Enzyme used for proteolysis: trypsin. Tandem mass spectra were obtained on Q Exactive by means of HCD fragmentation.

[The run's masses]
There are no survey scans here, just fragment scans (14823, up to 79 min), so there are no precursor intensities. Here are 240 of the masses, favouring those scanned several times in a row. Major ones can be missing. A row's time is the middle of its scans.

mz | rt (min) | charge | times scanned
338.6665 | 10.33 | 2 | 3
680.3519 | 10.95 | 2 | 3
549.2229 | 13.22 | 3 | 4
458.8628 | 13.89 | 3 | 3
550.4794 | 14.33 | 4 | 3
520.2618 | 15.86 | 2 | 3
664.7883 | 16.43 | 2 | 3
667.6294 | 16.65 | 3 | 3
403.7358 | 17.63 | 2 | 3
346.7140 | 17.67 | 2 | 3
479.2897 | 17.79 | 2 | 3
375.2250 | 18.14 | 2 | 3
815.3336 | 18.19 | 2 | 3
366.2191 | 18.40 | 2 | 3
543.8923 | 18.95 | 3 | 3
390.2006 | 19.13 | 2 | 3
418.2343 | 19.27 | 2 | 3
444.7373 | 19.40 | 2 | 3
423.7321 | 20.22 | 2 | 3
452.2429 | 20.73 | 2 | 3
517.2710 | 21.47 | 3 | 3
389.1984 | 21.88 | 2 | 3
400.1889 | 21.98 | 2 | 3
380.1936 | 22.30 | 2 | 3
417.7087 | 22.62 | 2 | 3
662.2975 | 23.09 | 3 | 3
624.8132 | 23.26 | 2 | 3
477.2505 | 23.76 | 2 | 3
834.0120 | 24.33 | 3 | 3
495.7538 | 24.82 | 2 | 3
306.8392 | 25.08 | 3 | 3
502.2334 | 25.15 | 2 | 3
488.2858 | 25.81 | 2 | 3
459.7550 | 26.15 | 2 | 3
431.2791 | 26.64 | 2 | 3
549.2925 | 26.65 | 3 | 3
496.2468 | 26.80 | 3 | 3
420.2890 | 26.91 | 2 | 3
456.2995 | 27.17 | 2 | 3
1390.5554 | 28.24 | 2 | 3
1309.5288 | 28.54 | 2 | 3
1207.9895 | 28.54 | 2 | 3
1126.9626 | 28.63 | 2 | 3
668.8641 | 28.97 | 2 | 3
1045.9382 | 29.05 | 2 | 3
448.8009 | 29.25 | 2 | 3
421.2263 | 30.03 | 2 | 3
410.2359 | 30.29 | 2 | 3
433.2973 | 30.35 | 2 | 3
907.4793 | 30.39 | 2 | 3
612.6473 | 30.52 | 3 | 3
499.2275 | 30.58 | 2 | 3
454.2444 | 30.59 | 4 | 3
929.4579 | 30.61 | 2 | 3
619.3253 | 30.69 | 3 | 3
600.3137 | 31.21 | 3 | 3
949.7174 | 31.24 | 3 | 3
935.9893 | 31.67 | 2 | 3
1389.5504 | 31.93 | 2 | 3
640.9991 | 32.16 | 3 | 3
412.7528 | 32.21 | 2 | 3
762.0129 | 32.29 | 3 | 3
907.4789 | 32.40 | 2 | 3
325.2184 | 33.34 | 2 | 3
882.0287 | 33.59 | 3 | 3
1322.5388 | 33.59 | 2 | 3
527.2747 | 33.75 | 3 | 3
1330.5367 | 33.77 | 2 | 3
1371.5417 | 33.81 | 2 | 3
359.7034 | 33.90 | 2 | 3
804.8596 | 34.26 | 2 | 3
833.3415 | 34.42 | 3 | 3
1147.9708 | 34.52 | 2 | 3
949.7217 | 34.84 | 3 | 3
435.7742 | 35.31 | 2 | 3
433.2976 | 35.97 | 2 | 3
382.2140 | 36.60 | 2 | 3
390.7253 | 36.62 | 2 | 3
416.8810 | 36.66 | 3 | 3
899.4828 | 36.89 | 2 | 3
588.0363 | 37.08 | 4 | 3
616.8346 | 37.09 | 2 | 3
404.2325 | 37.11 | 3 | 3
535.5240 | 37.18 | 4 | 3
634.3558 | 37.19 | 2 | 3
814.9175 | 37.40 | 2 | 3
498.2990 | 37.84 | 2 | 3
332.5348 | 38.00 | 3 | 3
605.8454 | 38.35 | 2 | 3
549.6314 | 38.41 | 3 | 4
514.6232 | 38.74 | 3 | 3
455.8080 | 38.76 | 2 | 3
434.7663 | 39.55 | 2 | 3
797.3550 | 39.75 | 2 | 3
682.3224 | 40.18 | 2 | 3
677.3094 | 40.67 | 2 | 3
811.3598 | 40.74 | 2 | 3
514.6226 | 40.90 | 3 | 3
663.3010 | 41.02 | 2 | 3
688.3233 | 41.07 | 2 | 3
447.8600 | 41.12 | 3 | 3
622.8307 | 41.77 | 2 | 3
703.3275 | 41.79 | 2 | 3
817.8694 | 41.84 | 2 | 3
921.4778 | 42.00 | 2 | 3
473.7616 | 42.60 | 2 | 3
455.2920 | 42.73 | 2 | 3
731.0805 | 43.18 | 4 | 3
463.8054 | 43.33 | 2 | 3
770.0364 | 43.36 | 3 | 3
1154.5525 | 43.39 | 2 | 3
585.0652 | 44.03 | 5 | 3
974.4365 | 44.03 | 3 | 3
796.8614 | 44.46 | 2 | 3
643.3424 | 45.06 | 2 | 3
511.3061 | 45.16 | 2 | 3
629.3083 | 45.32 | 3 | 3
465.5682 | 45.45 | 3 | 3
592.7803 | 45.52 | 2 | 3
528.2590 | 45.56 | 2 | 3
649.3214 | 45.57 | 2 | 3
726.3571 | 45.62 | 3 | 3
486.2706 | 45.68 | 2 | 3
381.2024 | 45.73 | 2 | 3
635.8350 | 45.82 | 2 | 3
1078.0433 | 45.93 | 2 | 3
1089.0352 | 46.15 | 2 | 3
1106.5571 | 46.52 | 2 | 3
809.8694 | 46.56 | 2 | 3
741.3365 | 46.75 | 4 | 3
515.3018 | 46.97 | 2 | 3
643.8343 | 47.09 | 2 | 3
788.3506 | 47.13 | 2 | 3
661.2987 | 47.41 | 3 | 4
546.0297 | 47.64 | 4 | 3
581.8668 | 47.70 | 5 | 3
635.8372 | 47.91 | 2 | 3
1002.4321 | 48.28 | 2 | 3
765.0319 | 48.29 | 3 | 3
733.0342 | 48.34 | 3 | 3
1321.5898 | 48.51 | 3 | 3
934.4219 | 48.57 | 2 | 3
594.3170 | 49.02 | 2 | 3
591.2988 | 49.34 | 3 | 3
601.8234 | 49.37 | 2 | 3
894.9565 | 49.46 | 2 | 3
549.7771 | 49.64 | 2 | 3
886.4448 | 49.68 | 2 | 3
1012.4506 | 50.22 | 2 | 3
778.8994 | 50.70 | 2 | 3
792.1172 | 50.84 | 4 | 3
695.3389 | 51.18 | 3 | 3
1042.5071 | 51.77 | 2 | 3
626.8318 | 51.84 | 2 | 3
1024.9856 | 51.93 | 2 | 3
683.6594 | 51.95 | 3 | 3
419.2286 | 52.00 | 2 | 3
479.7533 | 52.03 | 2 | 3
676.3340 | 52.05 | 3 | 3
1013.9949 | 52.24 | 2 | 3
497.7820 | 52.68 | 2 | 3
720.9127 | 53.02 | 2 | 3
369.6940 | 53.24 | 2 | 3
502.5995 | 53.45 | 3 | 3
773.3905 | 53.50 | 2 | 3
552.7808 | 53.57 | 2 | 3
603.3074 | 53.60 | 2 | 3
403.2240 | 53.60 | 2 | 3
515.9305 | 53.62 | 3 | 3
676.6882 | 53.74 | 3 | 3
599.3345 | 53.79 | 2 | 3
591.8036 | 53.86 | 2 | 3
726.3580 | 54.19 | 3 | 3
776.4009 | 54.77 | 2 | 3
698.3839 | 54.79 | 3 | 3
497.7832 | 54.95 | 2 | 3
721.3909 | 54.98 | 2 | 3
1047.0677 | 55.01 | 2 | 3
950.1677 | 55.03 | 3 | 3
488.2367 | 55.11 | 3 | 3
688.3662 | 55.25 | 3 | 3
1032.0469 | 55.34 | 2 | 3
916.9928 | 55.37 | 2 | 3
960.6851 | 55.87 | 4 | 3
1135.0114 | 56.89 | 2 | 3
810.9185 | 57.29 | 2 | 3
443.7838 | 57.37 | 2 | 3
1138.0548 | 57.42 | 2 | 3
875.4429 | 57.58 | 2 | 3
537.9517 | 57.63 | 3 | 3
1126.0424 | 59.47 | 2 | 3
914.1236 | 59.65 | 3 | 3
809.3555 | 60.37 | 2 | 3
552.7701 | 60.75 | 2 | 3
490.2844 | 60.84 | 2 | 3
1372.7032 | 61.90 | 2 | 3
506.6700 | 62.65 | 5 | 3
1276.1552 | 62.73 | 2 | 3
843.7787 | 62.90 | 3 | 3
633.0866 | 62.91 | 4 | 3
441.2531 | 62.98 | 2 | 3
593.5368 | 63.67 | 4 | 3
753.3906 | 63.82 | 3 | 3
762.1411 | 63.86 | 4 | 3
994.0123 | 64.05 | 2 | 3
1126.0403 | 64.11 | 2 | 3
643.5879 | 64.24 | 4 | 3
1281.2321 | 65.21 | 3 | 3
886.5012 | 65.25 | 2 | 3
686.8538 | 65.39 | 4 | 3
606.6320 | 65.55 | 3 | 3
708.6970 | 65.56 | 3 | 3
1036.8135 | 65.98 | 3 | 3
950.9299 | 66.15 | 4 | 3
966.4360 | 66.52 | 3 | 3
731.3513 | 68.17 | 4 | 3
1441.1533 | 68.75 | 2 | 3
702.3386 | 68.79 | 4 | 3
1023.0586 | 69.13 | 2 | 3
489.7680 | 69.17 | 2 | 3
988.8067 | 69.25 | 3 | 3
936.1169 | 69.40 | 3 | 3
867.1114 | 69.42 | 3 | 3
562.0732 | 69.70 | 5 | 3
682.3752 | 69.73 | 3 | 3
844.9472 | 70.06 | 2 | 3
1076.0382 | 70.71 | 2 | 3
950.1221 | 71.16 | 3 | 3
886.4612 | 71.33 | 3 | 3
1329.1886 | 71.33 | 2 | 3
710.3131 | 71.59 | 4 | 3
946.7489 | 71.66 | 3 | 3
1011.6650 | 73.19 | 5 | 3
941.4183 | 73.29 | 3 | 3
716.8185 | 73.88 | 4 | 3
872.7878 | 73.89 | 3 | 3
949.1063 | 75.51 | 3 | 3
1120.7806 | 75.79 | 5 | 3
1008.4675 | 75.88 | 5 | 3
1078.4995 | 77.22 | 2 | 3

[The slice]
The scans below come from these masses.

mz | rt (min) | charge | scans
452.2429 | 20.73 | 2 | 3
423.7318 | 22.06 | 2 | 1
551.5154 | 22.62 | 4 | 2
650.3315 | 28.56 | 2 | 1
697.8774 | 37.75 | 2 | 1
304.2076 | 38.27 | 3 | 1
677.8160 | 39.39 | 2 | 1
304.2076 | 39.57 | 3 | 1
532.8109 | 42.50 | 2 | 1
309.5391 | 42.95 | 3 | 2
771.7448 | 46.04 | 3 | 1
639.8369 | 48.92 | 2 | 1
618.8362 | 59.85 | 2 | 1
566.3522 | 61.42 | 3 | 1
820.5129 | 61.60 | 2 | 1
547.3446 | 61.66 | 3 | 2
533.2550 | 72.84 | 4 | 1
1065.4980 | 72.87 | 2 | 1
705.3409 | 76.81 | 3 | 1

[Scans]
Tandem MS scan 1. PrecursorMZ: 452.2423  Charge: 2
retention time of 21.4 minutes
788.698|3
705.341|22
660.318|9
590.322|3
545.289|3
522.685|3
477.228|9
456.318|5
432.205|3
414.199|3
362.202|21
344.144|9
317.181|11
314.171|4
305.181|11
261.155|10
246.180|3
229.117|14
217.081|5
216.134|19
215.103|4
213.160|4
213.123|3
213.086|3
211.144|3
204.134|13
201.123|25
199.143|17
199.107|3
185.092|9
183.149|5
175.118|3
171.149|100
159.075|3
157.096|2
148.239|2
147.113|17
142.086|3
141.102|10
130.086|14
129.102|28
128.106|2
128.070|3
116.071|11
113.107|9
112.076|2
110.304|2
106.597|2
Identified fragments:
y1: 147.113
y2: 204.134
y3: 305.181
y4: 477.228
y5: 590.322
y6: 705.341
b2: 199.143
b3: 314.171
y1-H2O: 129.102
y1-NH3: 130.086
a2: 171.149
int(TG): 159.075
int(DL-CO): 201.123
int(VD): 215.103
int(DL): 229.117
Assignment: VVDLD(+57.02)TGK
Confidence: fair, 70%
Close rivals: none found

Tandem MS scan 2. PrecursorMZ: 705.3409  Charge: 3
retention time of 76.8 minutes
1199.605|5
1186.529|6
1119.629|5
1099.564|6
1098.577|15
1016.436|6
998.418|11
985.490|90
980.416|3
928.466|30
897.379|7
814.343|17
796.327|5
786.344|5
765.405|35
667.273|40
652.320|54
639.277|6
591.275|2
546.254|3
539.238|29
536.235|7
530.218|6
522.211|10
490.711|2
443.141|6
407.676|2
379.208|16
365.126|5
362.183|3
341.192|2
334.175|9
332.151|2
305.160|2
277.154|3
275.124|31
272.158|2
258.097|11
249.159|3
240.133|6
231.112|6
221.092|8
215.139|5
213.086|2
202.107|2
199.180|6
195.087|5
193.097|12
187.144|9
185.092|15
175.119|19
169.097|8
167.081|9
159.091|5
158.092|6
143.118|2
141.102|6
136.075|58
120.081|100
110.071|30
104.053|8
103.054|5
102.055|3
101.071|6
Identified fragments:
y1: 175.119
y3: 379.208
y4: 539.238
y5: 652.320
y6: 765.405
y7: 928.466
y8: 985.490
y9: 1098.577
b2: 275.124
b5: 536.235
b6: 667.273
b7: 814.343
b7++: 407.676
b9: 1016.436
y1-NH3: 158.092
y2-NH3: 305.160
y3-NH3: 362.183
y4-NH3: 522.211
b7-H2O: 796.327
b8-H2O: 897.379
b9-H2O: 998.418
a6: 639.277
a7: 786.344
int(TL-CO): 187.144
int(GY-CO): 193.097
int(HG): 195.087
int(TL): 215.139
int(GY): 221.092
int(YL-CO): 249.159
int(TLG): 272.158
int(YL): 277.154
int(LGY): 334.175
int(C(+57.02)GF): 365.126
imm(M): 104.053
imm(H): 110.071
imm(F): 120.081
imm(Y): 136.075
Assignment: HHGFGMFTTLGYLIC(+57.02)GFR
Confidence: firm, 99%
Close rivals: none found

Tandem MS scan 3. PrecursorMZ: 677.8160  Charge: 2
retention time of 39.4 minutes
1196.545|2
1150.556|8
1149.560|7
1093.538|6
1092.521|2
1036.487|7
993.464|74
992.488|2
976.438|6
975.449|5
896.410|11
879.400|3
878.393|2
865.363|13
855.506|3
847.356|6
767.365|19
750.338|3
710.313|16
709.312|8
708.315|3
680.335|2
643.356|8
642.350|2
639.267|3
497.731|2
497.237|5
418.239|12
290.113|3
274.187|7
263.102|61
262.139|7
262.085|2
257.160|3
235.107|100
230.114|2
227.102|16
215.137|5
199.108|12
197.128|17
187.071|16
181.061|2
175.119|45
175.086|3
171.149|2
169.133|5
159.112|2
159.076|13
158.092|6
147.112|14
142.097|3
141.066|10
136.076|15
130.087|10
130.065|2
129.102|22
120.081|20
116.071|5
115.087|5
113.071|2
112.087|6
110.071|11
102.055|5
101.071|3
Identified fragments:
y1: 147.112
y2: 262.139
y3: 418.239
y5: 680.335
y6: 767.365
y7: 896.410
y8: 993.464
y8++: 497.237
y9: 1092.521
b2: 263.102
y1-H2O: 129.102
y1-NH3: 130.087
y6-NH3: 750.338
y7-H2O: 878.393
y8-H2O: 975.449
y8-NH3: 976.438
a2: 235.107
int(VP-CO): 169.133
int(VP): 197.128
int(PE-CO): 199.108
int(PE): 227.102
imm(E): 102.055
imm(R-NH3): 112.087
imm(F): 120.081
Assignment: DFVPESFDRDK
Confidence: firm, 99%
Close rivals: none found

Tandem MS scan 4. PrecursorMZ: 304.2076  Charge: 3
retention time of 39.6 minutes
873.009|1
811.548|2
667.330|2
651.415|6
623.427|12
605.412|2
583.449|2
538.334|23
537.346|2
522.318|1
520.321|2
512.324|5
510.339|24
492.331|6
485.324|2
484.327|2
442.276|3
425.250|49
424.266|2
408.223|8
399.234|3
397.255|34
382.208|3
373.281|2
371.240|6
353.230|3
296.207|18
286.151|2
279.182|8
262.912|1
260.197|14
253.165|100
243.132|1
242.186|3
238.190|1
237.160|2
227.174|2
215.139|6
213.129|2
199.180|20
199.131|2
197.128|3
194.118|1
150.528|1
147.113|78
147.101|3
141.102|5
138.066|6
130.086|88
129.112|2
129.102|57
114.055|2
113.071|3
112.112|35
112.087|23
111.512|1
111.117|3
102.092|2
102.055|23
Identified fragments:
y1: 147.113
y2: 260.197
y3: 373.281
b2: 296.207
b3: 425.250
b3++: 213.129
b4: 538.334
b5: 651.415
y1-H2O: 129.102
y1-NH3: 130.086
y2-H2O: 242.186
b2-NH3: 279.182
b3-NH3: 408.223
b4-H2O: 520.321
a1: 112.112
a3: 397.255
a4: 510.339
a5: 623.427
int(IL-CO): 199.180
int(EI-CO): 215.139
int(IL): 227.174
int(EI): 243.132
int(RE): 286.151
int(REI): 399.234
imm(E): 102.055
imm(R-NH3): 112.087
imm(R): 129.112
Assignment: (+26.02)-IREILIK
Confidence: fair, 80%
Close rivals: none found

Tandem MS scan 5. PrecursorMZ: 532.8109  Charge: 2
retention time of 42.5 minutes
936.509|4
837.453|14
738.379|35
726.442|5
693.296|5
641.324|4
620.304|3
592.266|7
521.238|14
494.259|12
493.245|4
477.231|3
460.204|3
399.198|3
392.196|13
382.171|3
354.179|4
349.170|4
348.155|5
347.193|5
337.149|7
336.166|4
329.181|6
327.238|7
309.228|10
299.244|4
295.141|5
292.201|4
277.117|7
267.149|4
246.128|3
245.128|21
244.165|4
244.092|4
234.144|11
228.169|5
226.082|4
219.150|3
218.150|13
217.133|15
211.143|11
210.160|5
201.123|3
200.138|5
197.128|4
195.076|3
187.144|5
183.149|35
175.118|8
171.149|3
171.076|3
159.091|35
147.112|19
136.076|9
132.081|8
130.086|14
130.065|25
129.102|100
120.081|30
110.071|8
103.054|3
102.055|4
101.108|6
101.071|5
Identified fragments:
y1: 147.112
y2: 218.150
y3: 347.193
y4: 494.259
y5: 641.324
y6: 738.379
y7: 837.453
y8: 936.509
b2: 228.169
b3: 327.238
y1-H2O: 129.102
y1-NH3: 130.086
y2-H2O: 200.138
y2-NH3: 201.123
y3-H2O: 329.181
y4-NH3: 477.231
b2-H2O: 210.160
b2-NH3: 211.143
b3-H2O: 309.228
a1: 101.108
a3: 299.244
int(FEA): 348.155
int(PFF): 392.196
int(PFFE): 521.238
imm(E): 102.055
imm(F): 120.081
Assignment: KVVPFFEAK
Confidence: firm, 99%
Close rivals: none found

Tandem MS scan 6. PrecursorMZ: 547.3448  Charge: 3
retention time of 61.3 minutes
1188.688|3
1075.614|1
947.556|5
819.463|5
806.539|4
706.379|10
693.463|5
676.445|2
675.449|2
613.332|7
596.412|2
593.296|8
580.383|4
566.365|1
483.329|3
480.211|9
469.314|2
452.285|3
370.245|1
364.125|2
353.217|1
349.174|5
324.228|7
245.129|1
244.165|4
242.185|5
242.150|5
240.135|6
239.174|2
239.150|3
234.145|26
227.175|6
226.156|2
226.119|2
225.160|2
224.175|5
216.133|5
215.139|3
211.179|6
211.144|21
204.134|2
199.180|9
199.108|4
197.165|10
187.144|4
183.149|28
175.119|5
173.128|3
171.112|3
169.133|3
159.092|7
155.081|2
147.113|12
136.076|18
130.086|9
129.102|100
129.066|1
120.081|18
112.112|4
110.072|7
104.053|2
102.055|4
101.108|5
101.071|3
Identified fragments:
y1: 147.113
y2: 234.145
y3: 349.174
y4: 480.211
y5: 593.296
y6: 706.379
y7: 819.463
y8: 947.556
y9: 1075.614
y10: 1188.688
b2: 242.185
b6: 693.463
y1-H2O: 129.102
y1-NH3: 130.086
y2-H2O: 216.133
b2-H2O: 224.175
b2-NH3: 225.160
b6-H2O: 675.449
b6-NH3: 676.445
a1: 101.108
int(LPI): 324.228
int(IQK): 370.245
int(PIIQ): 452.285
int(IIQK): 483.329
int(PIIQK): 580.383
imm(Q): 101.071
imm(M): 104.053
Assignment: KLPIIQKIIIMDSK
Confidence: firm, 99%
Close rivals: none found

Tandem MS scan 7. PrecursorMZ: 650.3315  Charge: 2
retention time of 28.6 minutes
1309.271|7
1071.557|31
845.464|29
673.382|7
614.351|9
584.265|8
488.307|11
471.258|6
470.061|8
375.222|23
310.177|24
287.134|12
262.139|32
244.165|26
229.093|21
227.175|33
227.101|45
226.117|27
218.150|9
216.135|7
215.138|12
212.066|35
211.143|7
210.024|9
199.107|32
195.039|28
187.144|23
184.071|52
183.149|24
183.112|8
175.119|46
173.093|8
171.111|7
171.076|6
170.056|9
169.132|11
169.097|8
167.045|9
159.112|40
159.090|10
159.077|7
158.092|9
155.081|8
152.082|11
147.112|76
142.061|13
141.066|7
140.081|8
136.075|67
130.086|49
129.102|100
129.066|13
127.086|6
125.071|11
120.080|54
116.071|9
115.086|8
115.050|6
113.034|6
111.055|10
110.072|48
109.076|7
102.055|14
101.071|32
Identified fragments:
y1: 147.112
y2: 262.139
y3: 375.222
y4: 488.307
y6: 673.382
y8: 845.464
y10: 1071.557
b2: 229.093
y1-H2O: 129.102
y1-NH3: 130.086
b2-NH3: 212.066
int(ATN): 287.134
int(PEATNA): 584.265
imm(E): 102.055
Assignment: NNPEATNALIDK
Confidence: firm, 99%
Close rivals: none found

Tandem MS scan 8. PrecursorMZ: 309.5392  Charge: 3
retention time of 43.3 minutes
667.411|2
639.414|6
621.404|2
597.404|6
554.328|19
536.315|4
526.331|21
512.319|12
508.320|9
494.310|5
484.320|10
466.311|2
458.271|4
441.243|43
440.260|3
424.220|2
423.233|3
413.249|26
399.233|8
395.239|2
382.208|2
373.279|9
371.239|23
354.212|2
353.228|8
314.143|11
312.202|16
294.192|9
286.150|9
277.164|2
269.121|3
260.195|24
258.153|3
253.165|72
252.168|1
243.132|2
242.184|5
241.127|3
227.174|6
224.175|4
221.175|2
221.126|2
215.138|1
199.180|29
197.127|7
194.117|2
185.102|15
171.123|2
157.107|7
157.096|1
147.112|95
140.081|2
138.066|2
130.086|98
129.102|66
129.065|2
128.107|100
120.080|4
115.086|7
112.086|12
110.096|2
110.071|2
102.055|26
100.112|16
Identified fragments:
y1: 147.112
y2: 260.195
y3: 373.279
b2: 312.202
b3: 441.243
b3++: 221.126
b4: 554.328
b5: 667.411
y1-H2O: 129.102
y1-NH3: 130.086
y2-H2O: 242.184
b2-H2O: 294.192
b3-H2O: 423.233
b3-NH3: 424.220
b4-H2O: 536.315
a1: 128.107
a3: 413.249
a4: 526.331
a5: 639.414
int(IL-CO): 199.180
int(EI-CO): 215.138
int(IL): 227.174
int(EI): 243.132
int(RE-CO): 258.153
int(RE): 286.150
int(REI): 399.233
int(REIL): 512.319
imm(E): 102.055
imm(R-NH3): 112.086
Assignment: (+42.01)-IREILIK
Confidence: good, 85%
Close rivals: none found

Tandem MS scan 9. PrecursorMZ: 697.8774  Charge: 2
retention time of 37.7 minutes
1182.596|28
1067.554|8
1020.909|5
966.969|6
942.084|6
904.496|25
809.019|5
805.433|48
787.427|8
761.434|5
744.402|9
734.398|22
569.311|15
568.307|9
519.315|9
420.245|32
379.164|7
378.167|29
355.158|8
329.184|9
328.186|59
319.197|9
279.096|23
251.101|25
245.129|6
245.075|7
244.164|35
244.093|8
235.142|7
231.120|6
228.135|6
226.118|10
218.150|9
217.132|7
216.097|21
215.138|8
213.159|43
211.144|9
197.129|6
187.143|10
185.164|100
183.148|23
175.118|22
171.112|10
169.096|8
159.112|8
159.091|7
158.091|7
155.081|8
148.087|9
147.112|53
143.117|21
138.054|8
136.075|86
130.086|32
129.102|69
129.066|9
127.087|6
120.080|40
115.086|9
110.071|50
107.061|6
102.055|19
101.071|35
Identified fragments:
y1: 147.112
y2: 218.150
y3: 319.197
y4: 420.245
y5: 519.315
y7: 734.398
y8: 805.433
y9: 904.496
y10: 1067.554
y11: 1182.596
b2: 213.159
b3: 328.186
y1-H2O: 129.102
y1-NH3: 130.086
y8-H2O: 787.427
a2: 185.164
int(VA-CO): 143.117
int(VA): 171.112
int(SQ): 216.097
int(QV): 228.135
int(DY-CO): 251.101
int(DY): 279.096
int(VDY): 378.167
imm(Q): 101.071
imm(Y): 136.075
Assignment: IVDYVASQVTTAK
Confidence: firm, 99%
Close rivals: none found

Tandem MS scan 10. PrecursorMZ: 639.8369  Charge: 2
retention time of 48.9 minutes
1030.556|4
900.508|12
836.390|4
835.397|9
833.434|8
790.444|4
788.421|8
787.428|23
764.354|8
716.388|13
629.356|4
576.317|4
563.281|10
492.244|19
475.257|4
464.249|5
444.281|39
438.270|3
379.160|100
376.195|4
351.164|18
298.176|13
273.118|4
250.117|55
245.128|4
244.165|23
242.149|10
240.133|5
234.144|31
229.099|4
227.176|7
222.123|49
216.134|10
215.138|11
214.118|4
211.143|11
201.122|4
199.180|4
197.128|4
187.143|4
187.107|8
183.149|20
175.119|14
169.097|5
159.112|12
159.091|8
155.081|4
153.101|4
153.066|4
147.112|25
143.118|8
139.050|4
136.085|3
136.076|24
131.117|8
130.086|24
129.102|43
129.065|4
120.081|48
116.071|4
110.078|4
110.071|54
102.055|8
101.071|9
Identified fragments:
y1: 147.112
y2: 244.165
y4: 492.244
y5: 563.281
b1: 155.081
b5: 629.356
b6: 716.388
b7: 787.428
y1-H2O: 129.102
y1-NH3: 130.086
imm(Q): 101.071
imm(F): 120.081
Assignment: (+26.02)-QTLLFSATM(+15.99)PK
Confidence: good, 85%
Close rivals: none found

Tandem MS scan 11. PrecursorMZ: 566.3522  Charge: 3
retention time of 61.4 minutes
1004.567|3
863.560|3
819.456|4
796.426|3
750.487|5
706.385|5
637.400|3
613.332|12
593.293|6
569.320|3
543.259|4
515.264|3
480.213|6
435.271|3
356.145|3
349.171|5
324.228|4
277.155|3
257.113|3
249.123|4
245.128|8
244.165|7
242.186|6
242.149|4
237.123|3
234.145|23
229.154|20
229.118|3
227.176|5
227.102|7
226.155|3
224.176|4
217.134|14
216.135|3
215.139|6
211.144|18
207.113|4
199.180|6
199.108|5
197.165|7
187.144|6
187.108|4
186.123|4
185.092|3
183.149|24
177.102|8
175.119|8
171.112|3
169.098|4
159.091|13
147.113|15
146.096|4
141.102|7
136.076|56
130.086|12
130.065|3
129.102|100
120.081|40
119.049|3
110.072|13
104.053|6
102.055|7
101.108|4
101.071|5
Identified fragments:
y1: 147.113
y2: 234.145
y3: 349.171
y4: 480.213
y5: 593.293
y6: 706.385
y7: 819.456
y8: 1004.567
b2: 242.186
y1-H2O: 129.102
y1-NH3: 130.086
y2-H2O: 216.135
b2-H2O: 224.176
a1: 101.108
imm(Q): 101.071
imm(M): 104.053
Assignment: KLPIIQK(+57.02)IIIMDSK
Confidence: tentative, 40%
Close rivals: (+57.02)-KLPIIQKIIIMDSK [speculative, 15%]; K(+57.02)LPIIQKIIIMDSK [speculative, 5%]
Too few site-determining ions to place the modification firmly.

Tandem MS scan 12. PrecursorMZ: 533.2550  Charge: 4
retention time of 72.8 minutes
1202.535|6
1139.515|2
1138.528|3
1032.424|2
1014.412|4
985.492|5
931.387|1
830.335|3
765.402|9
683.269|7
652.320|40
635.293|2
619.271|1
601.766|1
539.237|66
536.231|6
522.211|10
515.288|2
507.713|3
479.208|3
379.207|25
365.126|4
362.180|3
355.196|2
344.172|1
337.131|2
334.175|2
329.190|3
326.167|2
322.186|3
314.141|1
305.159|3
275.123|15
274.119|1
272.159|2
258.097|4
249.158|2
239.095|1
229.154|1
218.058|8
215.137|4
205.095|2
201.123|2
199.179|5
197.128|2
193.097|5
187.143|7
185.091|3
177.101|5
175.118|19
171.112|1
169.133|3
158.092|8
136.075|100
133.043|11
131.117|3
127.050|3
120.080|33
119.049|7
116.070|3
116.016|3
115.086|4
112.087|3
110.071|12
Compared with scan 2, this peptide measures about 15.99 Da heavier. Shared peaks include scan 2's b2, b5, y1, y3, y4, y5, y6 and y8. Shifted by that mass: that scan's b6 to 683.269, b7 to 830.335, b9 to 1032.424.
Identified fragments:
y1: 175.118
y2: 322.186
y3: 379.207
y4: 539.237
y5: 652.320
y6: 765.402
y8: 985.492
b2: 275.123
b4: 479.208
b5: 536.231
b6: 683.269
b7: 830.335
b8: 931.387
b9: 1032.424
b11: 1202.535
b11++: 601.766
y1-NH3: 158.092
y2-NH3: 305.159
y3-NH3: 362.180
y4-NH3: 522.211
y5-NH3: 635.293
b6-CH4SO: 619.271
b9-H2O: 1014.412
b9-H2O++: 507.713
int(LG): 171.112
int(GF-CO): 177.101
int(TL-CO): 187.143
int(TL-H2O): 197.128
int(GF): 205.095
int(TL): 215.137
int(C(+57.02)G): 218.058
int(TLG): 272.159
int(IC(+57.02)): 274.119
int(LGY): 334.175
int(C(+57.02)GF): 365.126
imm(H): 110.071
imm(R-NH3): 112.087
imm(F): 120.080
imm(C(cam)): 133.043
imm(Y): 136.075
Assignment: HHGFGM(+15.99)FTTLGYLIC(+57.02)GFR
Confidence: firm, 99%
Close rivals: none found

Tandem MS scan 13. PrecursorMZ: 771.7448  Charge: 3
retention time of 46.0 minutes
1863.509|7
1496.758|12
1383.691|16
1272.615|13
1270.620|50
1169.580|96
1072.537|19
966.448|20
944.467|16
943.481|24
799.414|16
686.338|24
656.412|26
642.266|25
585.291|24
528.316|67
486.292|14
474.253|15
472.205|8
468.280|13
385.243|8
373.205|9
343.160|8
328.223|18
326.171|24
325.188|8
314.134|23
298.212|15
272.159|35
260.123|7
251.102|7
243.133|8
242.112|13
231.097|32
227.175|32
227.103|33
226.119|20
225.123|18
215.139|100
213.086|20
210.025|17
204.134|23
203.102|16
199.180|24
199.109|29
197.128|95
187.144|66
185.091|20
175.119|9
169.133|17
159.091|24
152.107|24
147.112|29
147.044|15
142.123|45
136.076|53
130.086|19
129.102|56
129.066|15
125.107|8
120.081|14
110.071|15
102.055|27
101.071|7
Identified fragments:
y1: 147.112
y2: 204.134
y3++: 152.107
y6: 528.316
y7: 656.412
y10: 943.481
y11: 1072.537
y12: 1169.580
y12++: 585.291
y13: 1270.620
y14: 1383.691
b2: 215.139
y1-H2O: 129.102
y1-NH3: 130.086
b2-H2O: 197.128
b3-H2O: 326.171
b7-H2O: 686.338
b8-H2O: 799.414
a2: 187.144
int(GA-CO): 101.071
int(GA): 129.066
int(TT-H2O): 185.091
int(TP): 199.109
int(IL-CO): 199.180
int(TT): 203.102
int(TE-H2O): 213.086
int(PGA): 226.119
int(PE): 227.103
int(IL): 227.175
int(TE): 231.097
int(TSA-H2O): 242.112
int(TSA): 260.123
int(SAI): 272.159
int(AIL): 298.212
int(PGAV): 325.188
int(LIT): 328.223
int(TSAI): 373.205
int(SAIL): 385.243
imm(E): 102.055
Assignment: LTETTSAILITPEGDDKPGAVGK
Confidence: firm, 99%
Close rivals: none found

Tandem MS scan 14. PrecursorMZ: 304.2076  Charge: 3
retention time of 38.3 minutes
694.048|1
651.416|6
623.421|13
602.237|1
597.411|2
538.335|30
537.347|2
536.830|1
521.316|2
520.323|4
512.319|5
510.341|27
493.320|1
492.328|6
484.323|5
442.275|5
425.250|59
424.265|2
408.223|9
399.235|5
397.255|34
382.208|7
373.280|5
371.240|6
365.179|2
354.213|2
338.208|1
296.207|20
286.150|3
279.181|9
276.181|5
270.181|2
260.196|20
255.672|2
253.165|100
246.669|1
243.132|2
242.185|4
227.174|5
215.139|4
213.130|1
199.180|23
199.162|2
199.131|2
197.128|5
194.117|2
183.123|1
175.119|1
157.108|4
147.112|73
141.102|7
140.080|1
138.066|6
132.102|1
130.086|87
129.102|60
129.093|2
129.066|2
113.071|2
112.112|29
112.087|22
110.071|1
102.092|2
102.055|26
Relative to scan 8, this peptide measures about 15.99 Da lighter. The peaks in common include that scan's y1, y2 and y3. Moved by the same mass, divided by the ion's charge: that scan's b2 to 296.207, b3 to 425.250, b3++ to 213.130, b4 to 538.335, b5 to 651.416.
Identified fragments:
y1: 147.112
y2: 260.196
y3: 373.280
b2: 296.207
b3: 425.250
b3++: 213.130
b4: 538.335
b5: 651.416
y1-H2O: 129.102
y1-NH3: 130.086
y2-H2O: 242.185
b2-NH3: 279.181
b3-NH3: 408.223
b4-H2O: 520.323
a1: 112.112
a3: 397.255
a4: 510.341
a5: 623.421
int(IL-CO): 199.180
int(EI-CO): 215.139
int(IL): 227.174
int(EI): 243.132
int(RE): 286.150
int(REI): 399.235
int(REIL): 512.319
imm(E): 102.055
imm(R-NH3): 112.087
Assignment: (+26.02)-IREILIK
Confidence: good, 85%
Close rivals: none found

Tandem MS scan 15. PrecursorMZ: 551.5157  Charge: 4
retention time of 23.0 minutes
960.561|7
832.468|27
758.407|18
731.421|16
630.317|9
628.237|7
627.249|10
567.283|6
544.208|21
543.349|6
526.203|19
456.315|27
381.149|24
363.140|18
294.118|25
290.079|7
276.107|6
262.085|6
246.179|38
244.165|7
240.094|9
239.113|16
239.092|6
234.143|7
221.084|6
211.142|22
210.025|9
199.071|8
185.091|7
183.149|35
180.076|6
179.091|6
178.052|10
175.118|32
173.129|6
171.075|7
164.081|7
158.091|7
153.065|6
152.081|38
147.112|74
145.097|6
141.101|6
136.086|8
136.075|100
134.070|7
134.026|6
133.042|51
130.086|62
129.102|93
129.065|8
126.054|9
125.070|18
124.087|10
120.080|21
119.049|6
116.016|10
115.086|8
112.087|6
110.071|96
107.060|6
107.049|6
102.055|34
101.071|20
Identified fragments:
y1: 147.112
y2: 246.179
y4: 456.315
y5: 543.349
y7: 731.421
y8: 832.468
y9: 960.561
b1: 180.076
b2: 294.118
b3: 381.149
b4: 544.208
y1-H2O: 129.102
y1-NH3: 130.086
b2-H2O: 276.107
b3-H2O: 363.140
b4-H2O: 526.203
b5-H2O: 627.249
b5-NH3: 628.237
a1: 152.081
int(PI-CO): 183.149
int(SP): 185.091
int(PI): 211.142
int(TH): 239.113
int(TC(+57.02)): 262.085
int(C(+57.02)E): 290.079
imm(E): 102.055
imm(H): 110.071
imm(C(cam)): 133.042
imm(Y): 136.075
Assignment: (+42.01)-HNSYTC(+57.02)EATHKTSTSPIVK
Confidence: good, 90%
Close rivals: none found

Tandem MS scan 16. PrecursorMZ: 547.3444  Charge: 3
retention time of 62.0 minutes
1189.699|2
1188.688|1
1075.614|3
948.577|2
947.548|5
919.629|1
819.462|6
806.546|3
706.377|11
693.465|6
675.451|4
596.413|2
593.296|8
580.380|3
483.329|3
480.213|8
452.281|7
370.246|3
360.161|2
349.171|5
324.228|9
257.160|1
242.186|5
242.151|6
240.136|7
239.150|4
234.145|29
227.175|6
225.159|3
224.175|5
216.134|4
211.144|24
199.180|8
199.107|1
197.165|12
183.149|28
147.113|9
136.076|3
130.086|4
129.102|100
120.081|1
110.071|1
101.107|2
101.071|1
Same precursor as scan 6. The peaks in common include scan 6's y3, y4, y5, y6, y7, y8, y9 and y10.
Identified fragments:
y1: 147.113
y2: 234.145
y3: 349.171
y4: 480.213
y5: 593.296
y6: 706.377
y7: 819.462
y8: 947.548
y9: 1075.614
y10: 1188.688
b2: 242.186
b6: 693.465
y1-H2O: 129.102
y1-NH3: 130.086
y2-H2O: 216.134
b2-H2O: 224.175
b2-NH3: 225.159
b6-H2O: 675.451
a1: 101.107
int(LPI): 324.228
int(IMD): 360.161
int(IQK): 370.246
int(IIQK): 483.329
int(PIIQK): 580.380
imm(Q): 101.071
y10 isotope: 1189.699
Assignment: KLPIIQKIIIMDSK
Confidence: firm, 99%
Close rivals: none found

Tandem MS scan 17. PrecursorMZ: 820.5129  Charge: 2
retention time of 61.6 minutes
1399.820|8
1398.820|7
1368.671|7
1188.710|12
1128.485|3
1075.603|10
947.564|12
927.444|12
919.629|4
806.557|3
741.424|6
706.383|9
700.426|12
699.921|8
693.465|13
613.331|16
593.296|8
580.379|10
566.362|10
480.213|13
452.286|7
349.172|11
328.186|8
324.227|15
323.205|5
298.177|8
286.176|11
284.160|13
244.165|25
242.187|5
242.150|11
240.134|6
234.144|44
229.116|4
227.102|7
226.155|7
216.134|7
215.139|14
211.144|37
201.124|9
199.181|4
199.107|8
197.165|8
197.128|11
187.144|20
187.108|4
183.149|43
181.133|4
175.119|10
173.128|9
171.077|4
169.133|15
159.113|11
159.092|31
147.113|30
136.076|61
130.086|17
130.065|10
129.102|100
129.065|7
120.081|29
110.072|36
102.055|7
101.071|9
The same neutral mass as scan 16, at another charge and at about the same time. Shared peaks include that scan's y2, y3, y4, y5, y6, y8, y9 and y10.
Identified fragments:
y1: 147.113
y2: 234.144
y3: 349.172
y4: 480.213
y5: 593.296
y6: 706.383
y8: 947.564
y9: 1075.603
y10: 1188.710
y12: 1398.820
y12++: 699.921
b2: 242.187
b6: 693.465
y1-H2O: 129.102
y1-NH3: 130.086
y2-H2O: 216.134
int(LPI): 324.227
int(PIIQ): 452.286
int(PIIQK): 580.379
imm(Q): 101.071
y12++ isotope: 700.426
y12 isotope: 1399.820
Assignment: KLPIIQKIIIMDSK
Confidence: firm, 99%
Close rivals: none found

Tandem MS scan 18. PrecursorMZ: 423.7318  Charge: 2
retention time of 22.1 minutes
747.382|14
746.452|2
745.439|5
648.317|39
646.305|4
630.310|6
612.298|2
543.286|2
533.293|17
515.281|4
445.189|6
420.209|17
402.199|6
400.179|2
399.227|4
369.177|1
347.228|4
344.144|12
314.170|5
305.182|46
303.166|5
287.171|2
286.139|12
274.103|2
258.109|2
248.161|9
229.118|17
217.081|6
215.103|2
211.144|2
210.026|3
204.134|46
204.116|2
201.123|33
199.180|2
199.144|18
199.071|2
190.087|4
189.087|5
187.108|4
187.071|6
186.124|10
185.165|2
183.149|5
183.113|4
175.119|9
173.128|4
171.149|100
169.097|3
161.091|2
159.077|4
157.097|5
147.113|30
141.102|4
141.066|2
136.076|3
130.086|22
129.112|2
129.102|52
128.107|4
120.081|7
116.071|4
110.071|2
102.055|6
Identified fragments:
y1: 147.113
y2: 204.134
y3: 305.182
y4: 420.209
y5: 533.293
y6: 648.317
y7: 747.382
b2: 199.144
b3: 314.170
y1-H2O: 129.102
y1-NH3: 130.086
y2-H2O: 186.124
y2-NH3: 187.108
y3-H2O: 287.171
y4-H2O: 402.199
y5-H2O: 515.281
y6-H2O: 630.310
a2: 171.149
int(TG-H2O): 141.066
int(TG): 159.077
int(DT-CO): 189.087
int(DT-H2O): 199.071
int(DL-CO): 201.123
int(VD): 215.103
int(DT): 217.081
int(DL): 229.118
int(DTG): 274.103
int(DLD): 344.144
int(DLDT): 445.189
Assignment: VVDLDTGK
Confidence: firm, 99%
Close rivals: none found

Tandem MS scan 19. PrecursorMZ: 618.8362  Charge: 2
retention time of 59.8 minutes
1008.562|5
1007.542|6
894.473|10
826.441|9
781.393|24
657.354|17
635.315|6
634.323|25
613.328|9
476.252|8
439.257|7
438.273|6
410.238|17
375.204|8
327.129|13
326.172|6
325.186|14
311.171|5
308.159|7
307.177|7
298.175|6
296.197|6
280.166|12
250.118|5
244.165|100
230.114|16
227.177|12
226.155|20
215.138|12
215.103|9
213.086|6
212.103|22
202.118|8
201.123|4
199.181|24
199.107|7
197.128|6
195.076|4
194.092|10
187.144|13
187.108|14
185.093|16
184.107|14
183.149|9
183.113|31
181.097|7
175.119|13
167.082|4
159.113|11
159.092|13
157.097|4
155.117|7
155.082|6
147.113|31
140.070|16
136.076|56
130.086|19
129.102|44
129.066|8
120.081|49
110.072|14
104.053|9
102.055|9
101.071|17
Identified fragments:
y1: 147.113
y2: 244.165
y3: 375.204
y4: 476.252
y6: 634.323
y7: 781.393
y8: 894.473
y9: 1007.542
b2: 230.114
y1-H2O: 129.102
y1-NH3: 130.086
y2-H2O: 226.155
b2-H2O: 212.103
b2-NH3: 213.086
b3-H2O: 325.186
b3-NH3: 326.172
b4-H2O: 438.273
b4-NH3: 439.257
a1: 101.071
a2: 202.118
int(TL-CO): 187.144
int(TL-H2O): 197.128
int(LL-CO): 199.181
int(TL): 215.138
int(LL): 227.177
imm(M): 104.053
imm(F): 120.081
Assignment: QTLLFSATMPK
Confidence: firm, 99%
Close rivals: none found

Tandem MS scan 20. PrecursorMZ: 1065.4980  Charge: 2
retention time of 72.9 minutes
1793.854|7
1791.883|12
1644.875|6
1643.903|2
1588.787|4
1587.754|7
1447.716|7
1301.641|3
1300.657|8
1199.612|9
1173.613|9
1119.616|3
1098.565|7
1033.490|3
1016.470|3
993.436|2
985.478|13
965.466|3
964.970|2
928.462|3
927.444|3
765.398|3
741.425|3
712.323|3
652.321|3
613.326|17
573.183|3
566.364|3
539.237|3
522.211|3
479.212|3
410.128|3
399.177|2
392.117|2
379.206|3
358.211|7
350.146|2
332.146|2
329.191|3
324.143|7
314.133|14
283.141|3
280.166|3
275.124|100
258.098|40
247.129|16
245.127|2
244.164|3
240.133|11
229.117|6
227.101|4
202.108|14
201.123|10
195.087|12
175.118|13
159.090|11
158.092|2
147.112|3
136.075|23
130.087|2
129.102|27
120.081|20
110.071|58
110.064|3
Same neutral mass as scan 12, at another charge and at about the same time. Shared peaks include that scan's b2, b4, y1, y3, y4, y5, y6 and y8.
Identified fragments:
y1: 175.118
y3: 379.206
y4: 539.237
y5: 652.321
y6: 765.398
y7: 928.462
y8: 985.478
y9: 1098.565
y10: 1199.612
y11: 1300.657
y12: 1447.716
b2: 275.124
b3: 332.146
b4: 479.212
y1-NH3: 158.092
y4-NH3: 522.211
y16-CH4SO: 1791.883
b3-H2O: 314.133
a2: 247.129
int(HG): 195.087
int(HGFG): 399.177
imm(H): 110.071
imm(F): 120.081
imm(Y): 136.075
Assignment: HHGFGM(+15.99)FTTLGYLIC(+57.02)GFR
Confidence: good, 90%
Close rivals: none found

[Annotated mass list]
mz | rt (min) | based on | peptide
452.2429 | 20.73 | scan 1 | VVDLD(+57.02)TGK (uncertain)
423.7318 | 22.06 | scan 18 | VVDLDTGK
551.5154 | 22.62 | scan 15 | (+42.01)-HNSYTC(+57.02)EATHKTSTSPIVK
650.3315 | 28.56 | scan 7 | NNPEATNALIDK
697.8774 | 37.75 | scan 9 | IVDYVASQVTTAK
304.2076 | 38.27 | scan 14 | (+26.02)-IREILIK
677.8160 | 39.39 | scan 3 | DFVPESFDRDK
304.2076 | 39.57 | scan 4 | (+26.02)-IREILIK (uncertain)
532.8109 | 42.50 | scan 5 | KVVPFFEAK
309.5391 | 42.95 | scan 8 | (+42.01)-IREILIK
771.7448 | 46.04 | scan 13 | LTETTSAILITPEGDDKPGAVGK
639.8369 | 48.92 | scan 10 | (+26.02)-QTLLFSATM(+15.99)PK
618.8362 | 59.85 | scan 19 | QTLLFSATMPK
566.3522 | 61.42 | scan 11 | KLPIIQK(+57.02)IIIMDSK (only a guess)
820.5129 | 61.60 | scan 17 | KLPIIQKIIIMDSK
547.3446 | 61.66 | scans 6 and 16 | KLPIIQKIIIMDSK
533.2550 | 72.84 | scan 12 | HHGFGM(+15.99)FTTLGYLIC(+57.02)GFR
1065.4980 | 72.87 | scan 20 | HHGFGM(+15.99)FTTLGYLIC(+57.02)GFR
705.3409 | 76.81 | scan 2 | HHGFGMFTTLGYLIC(+57.02)GFR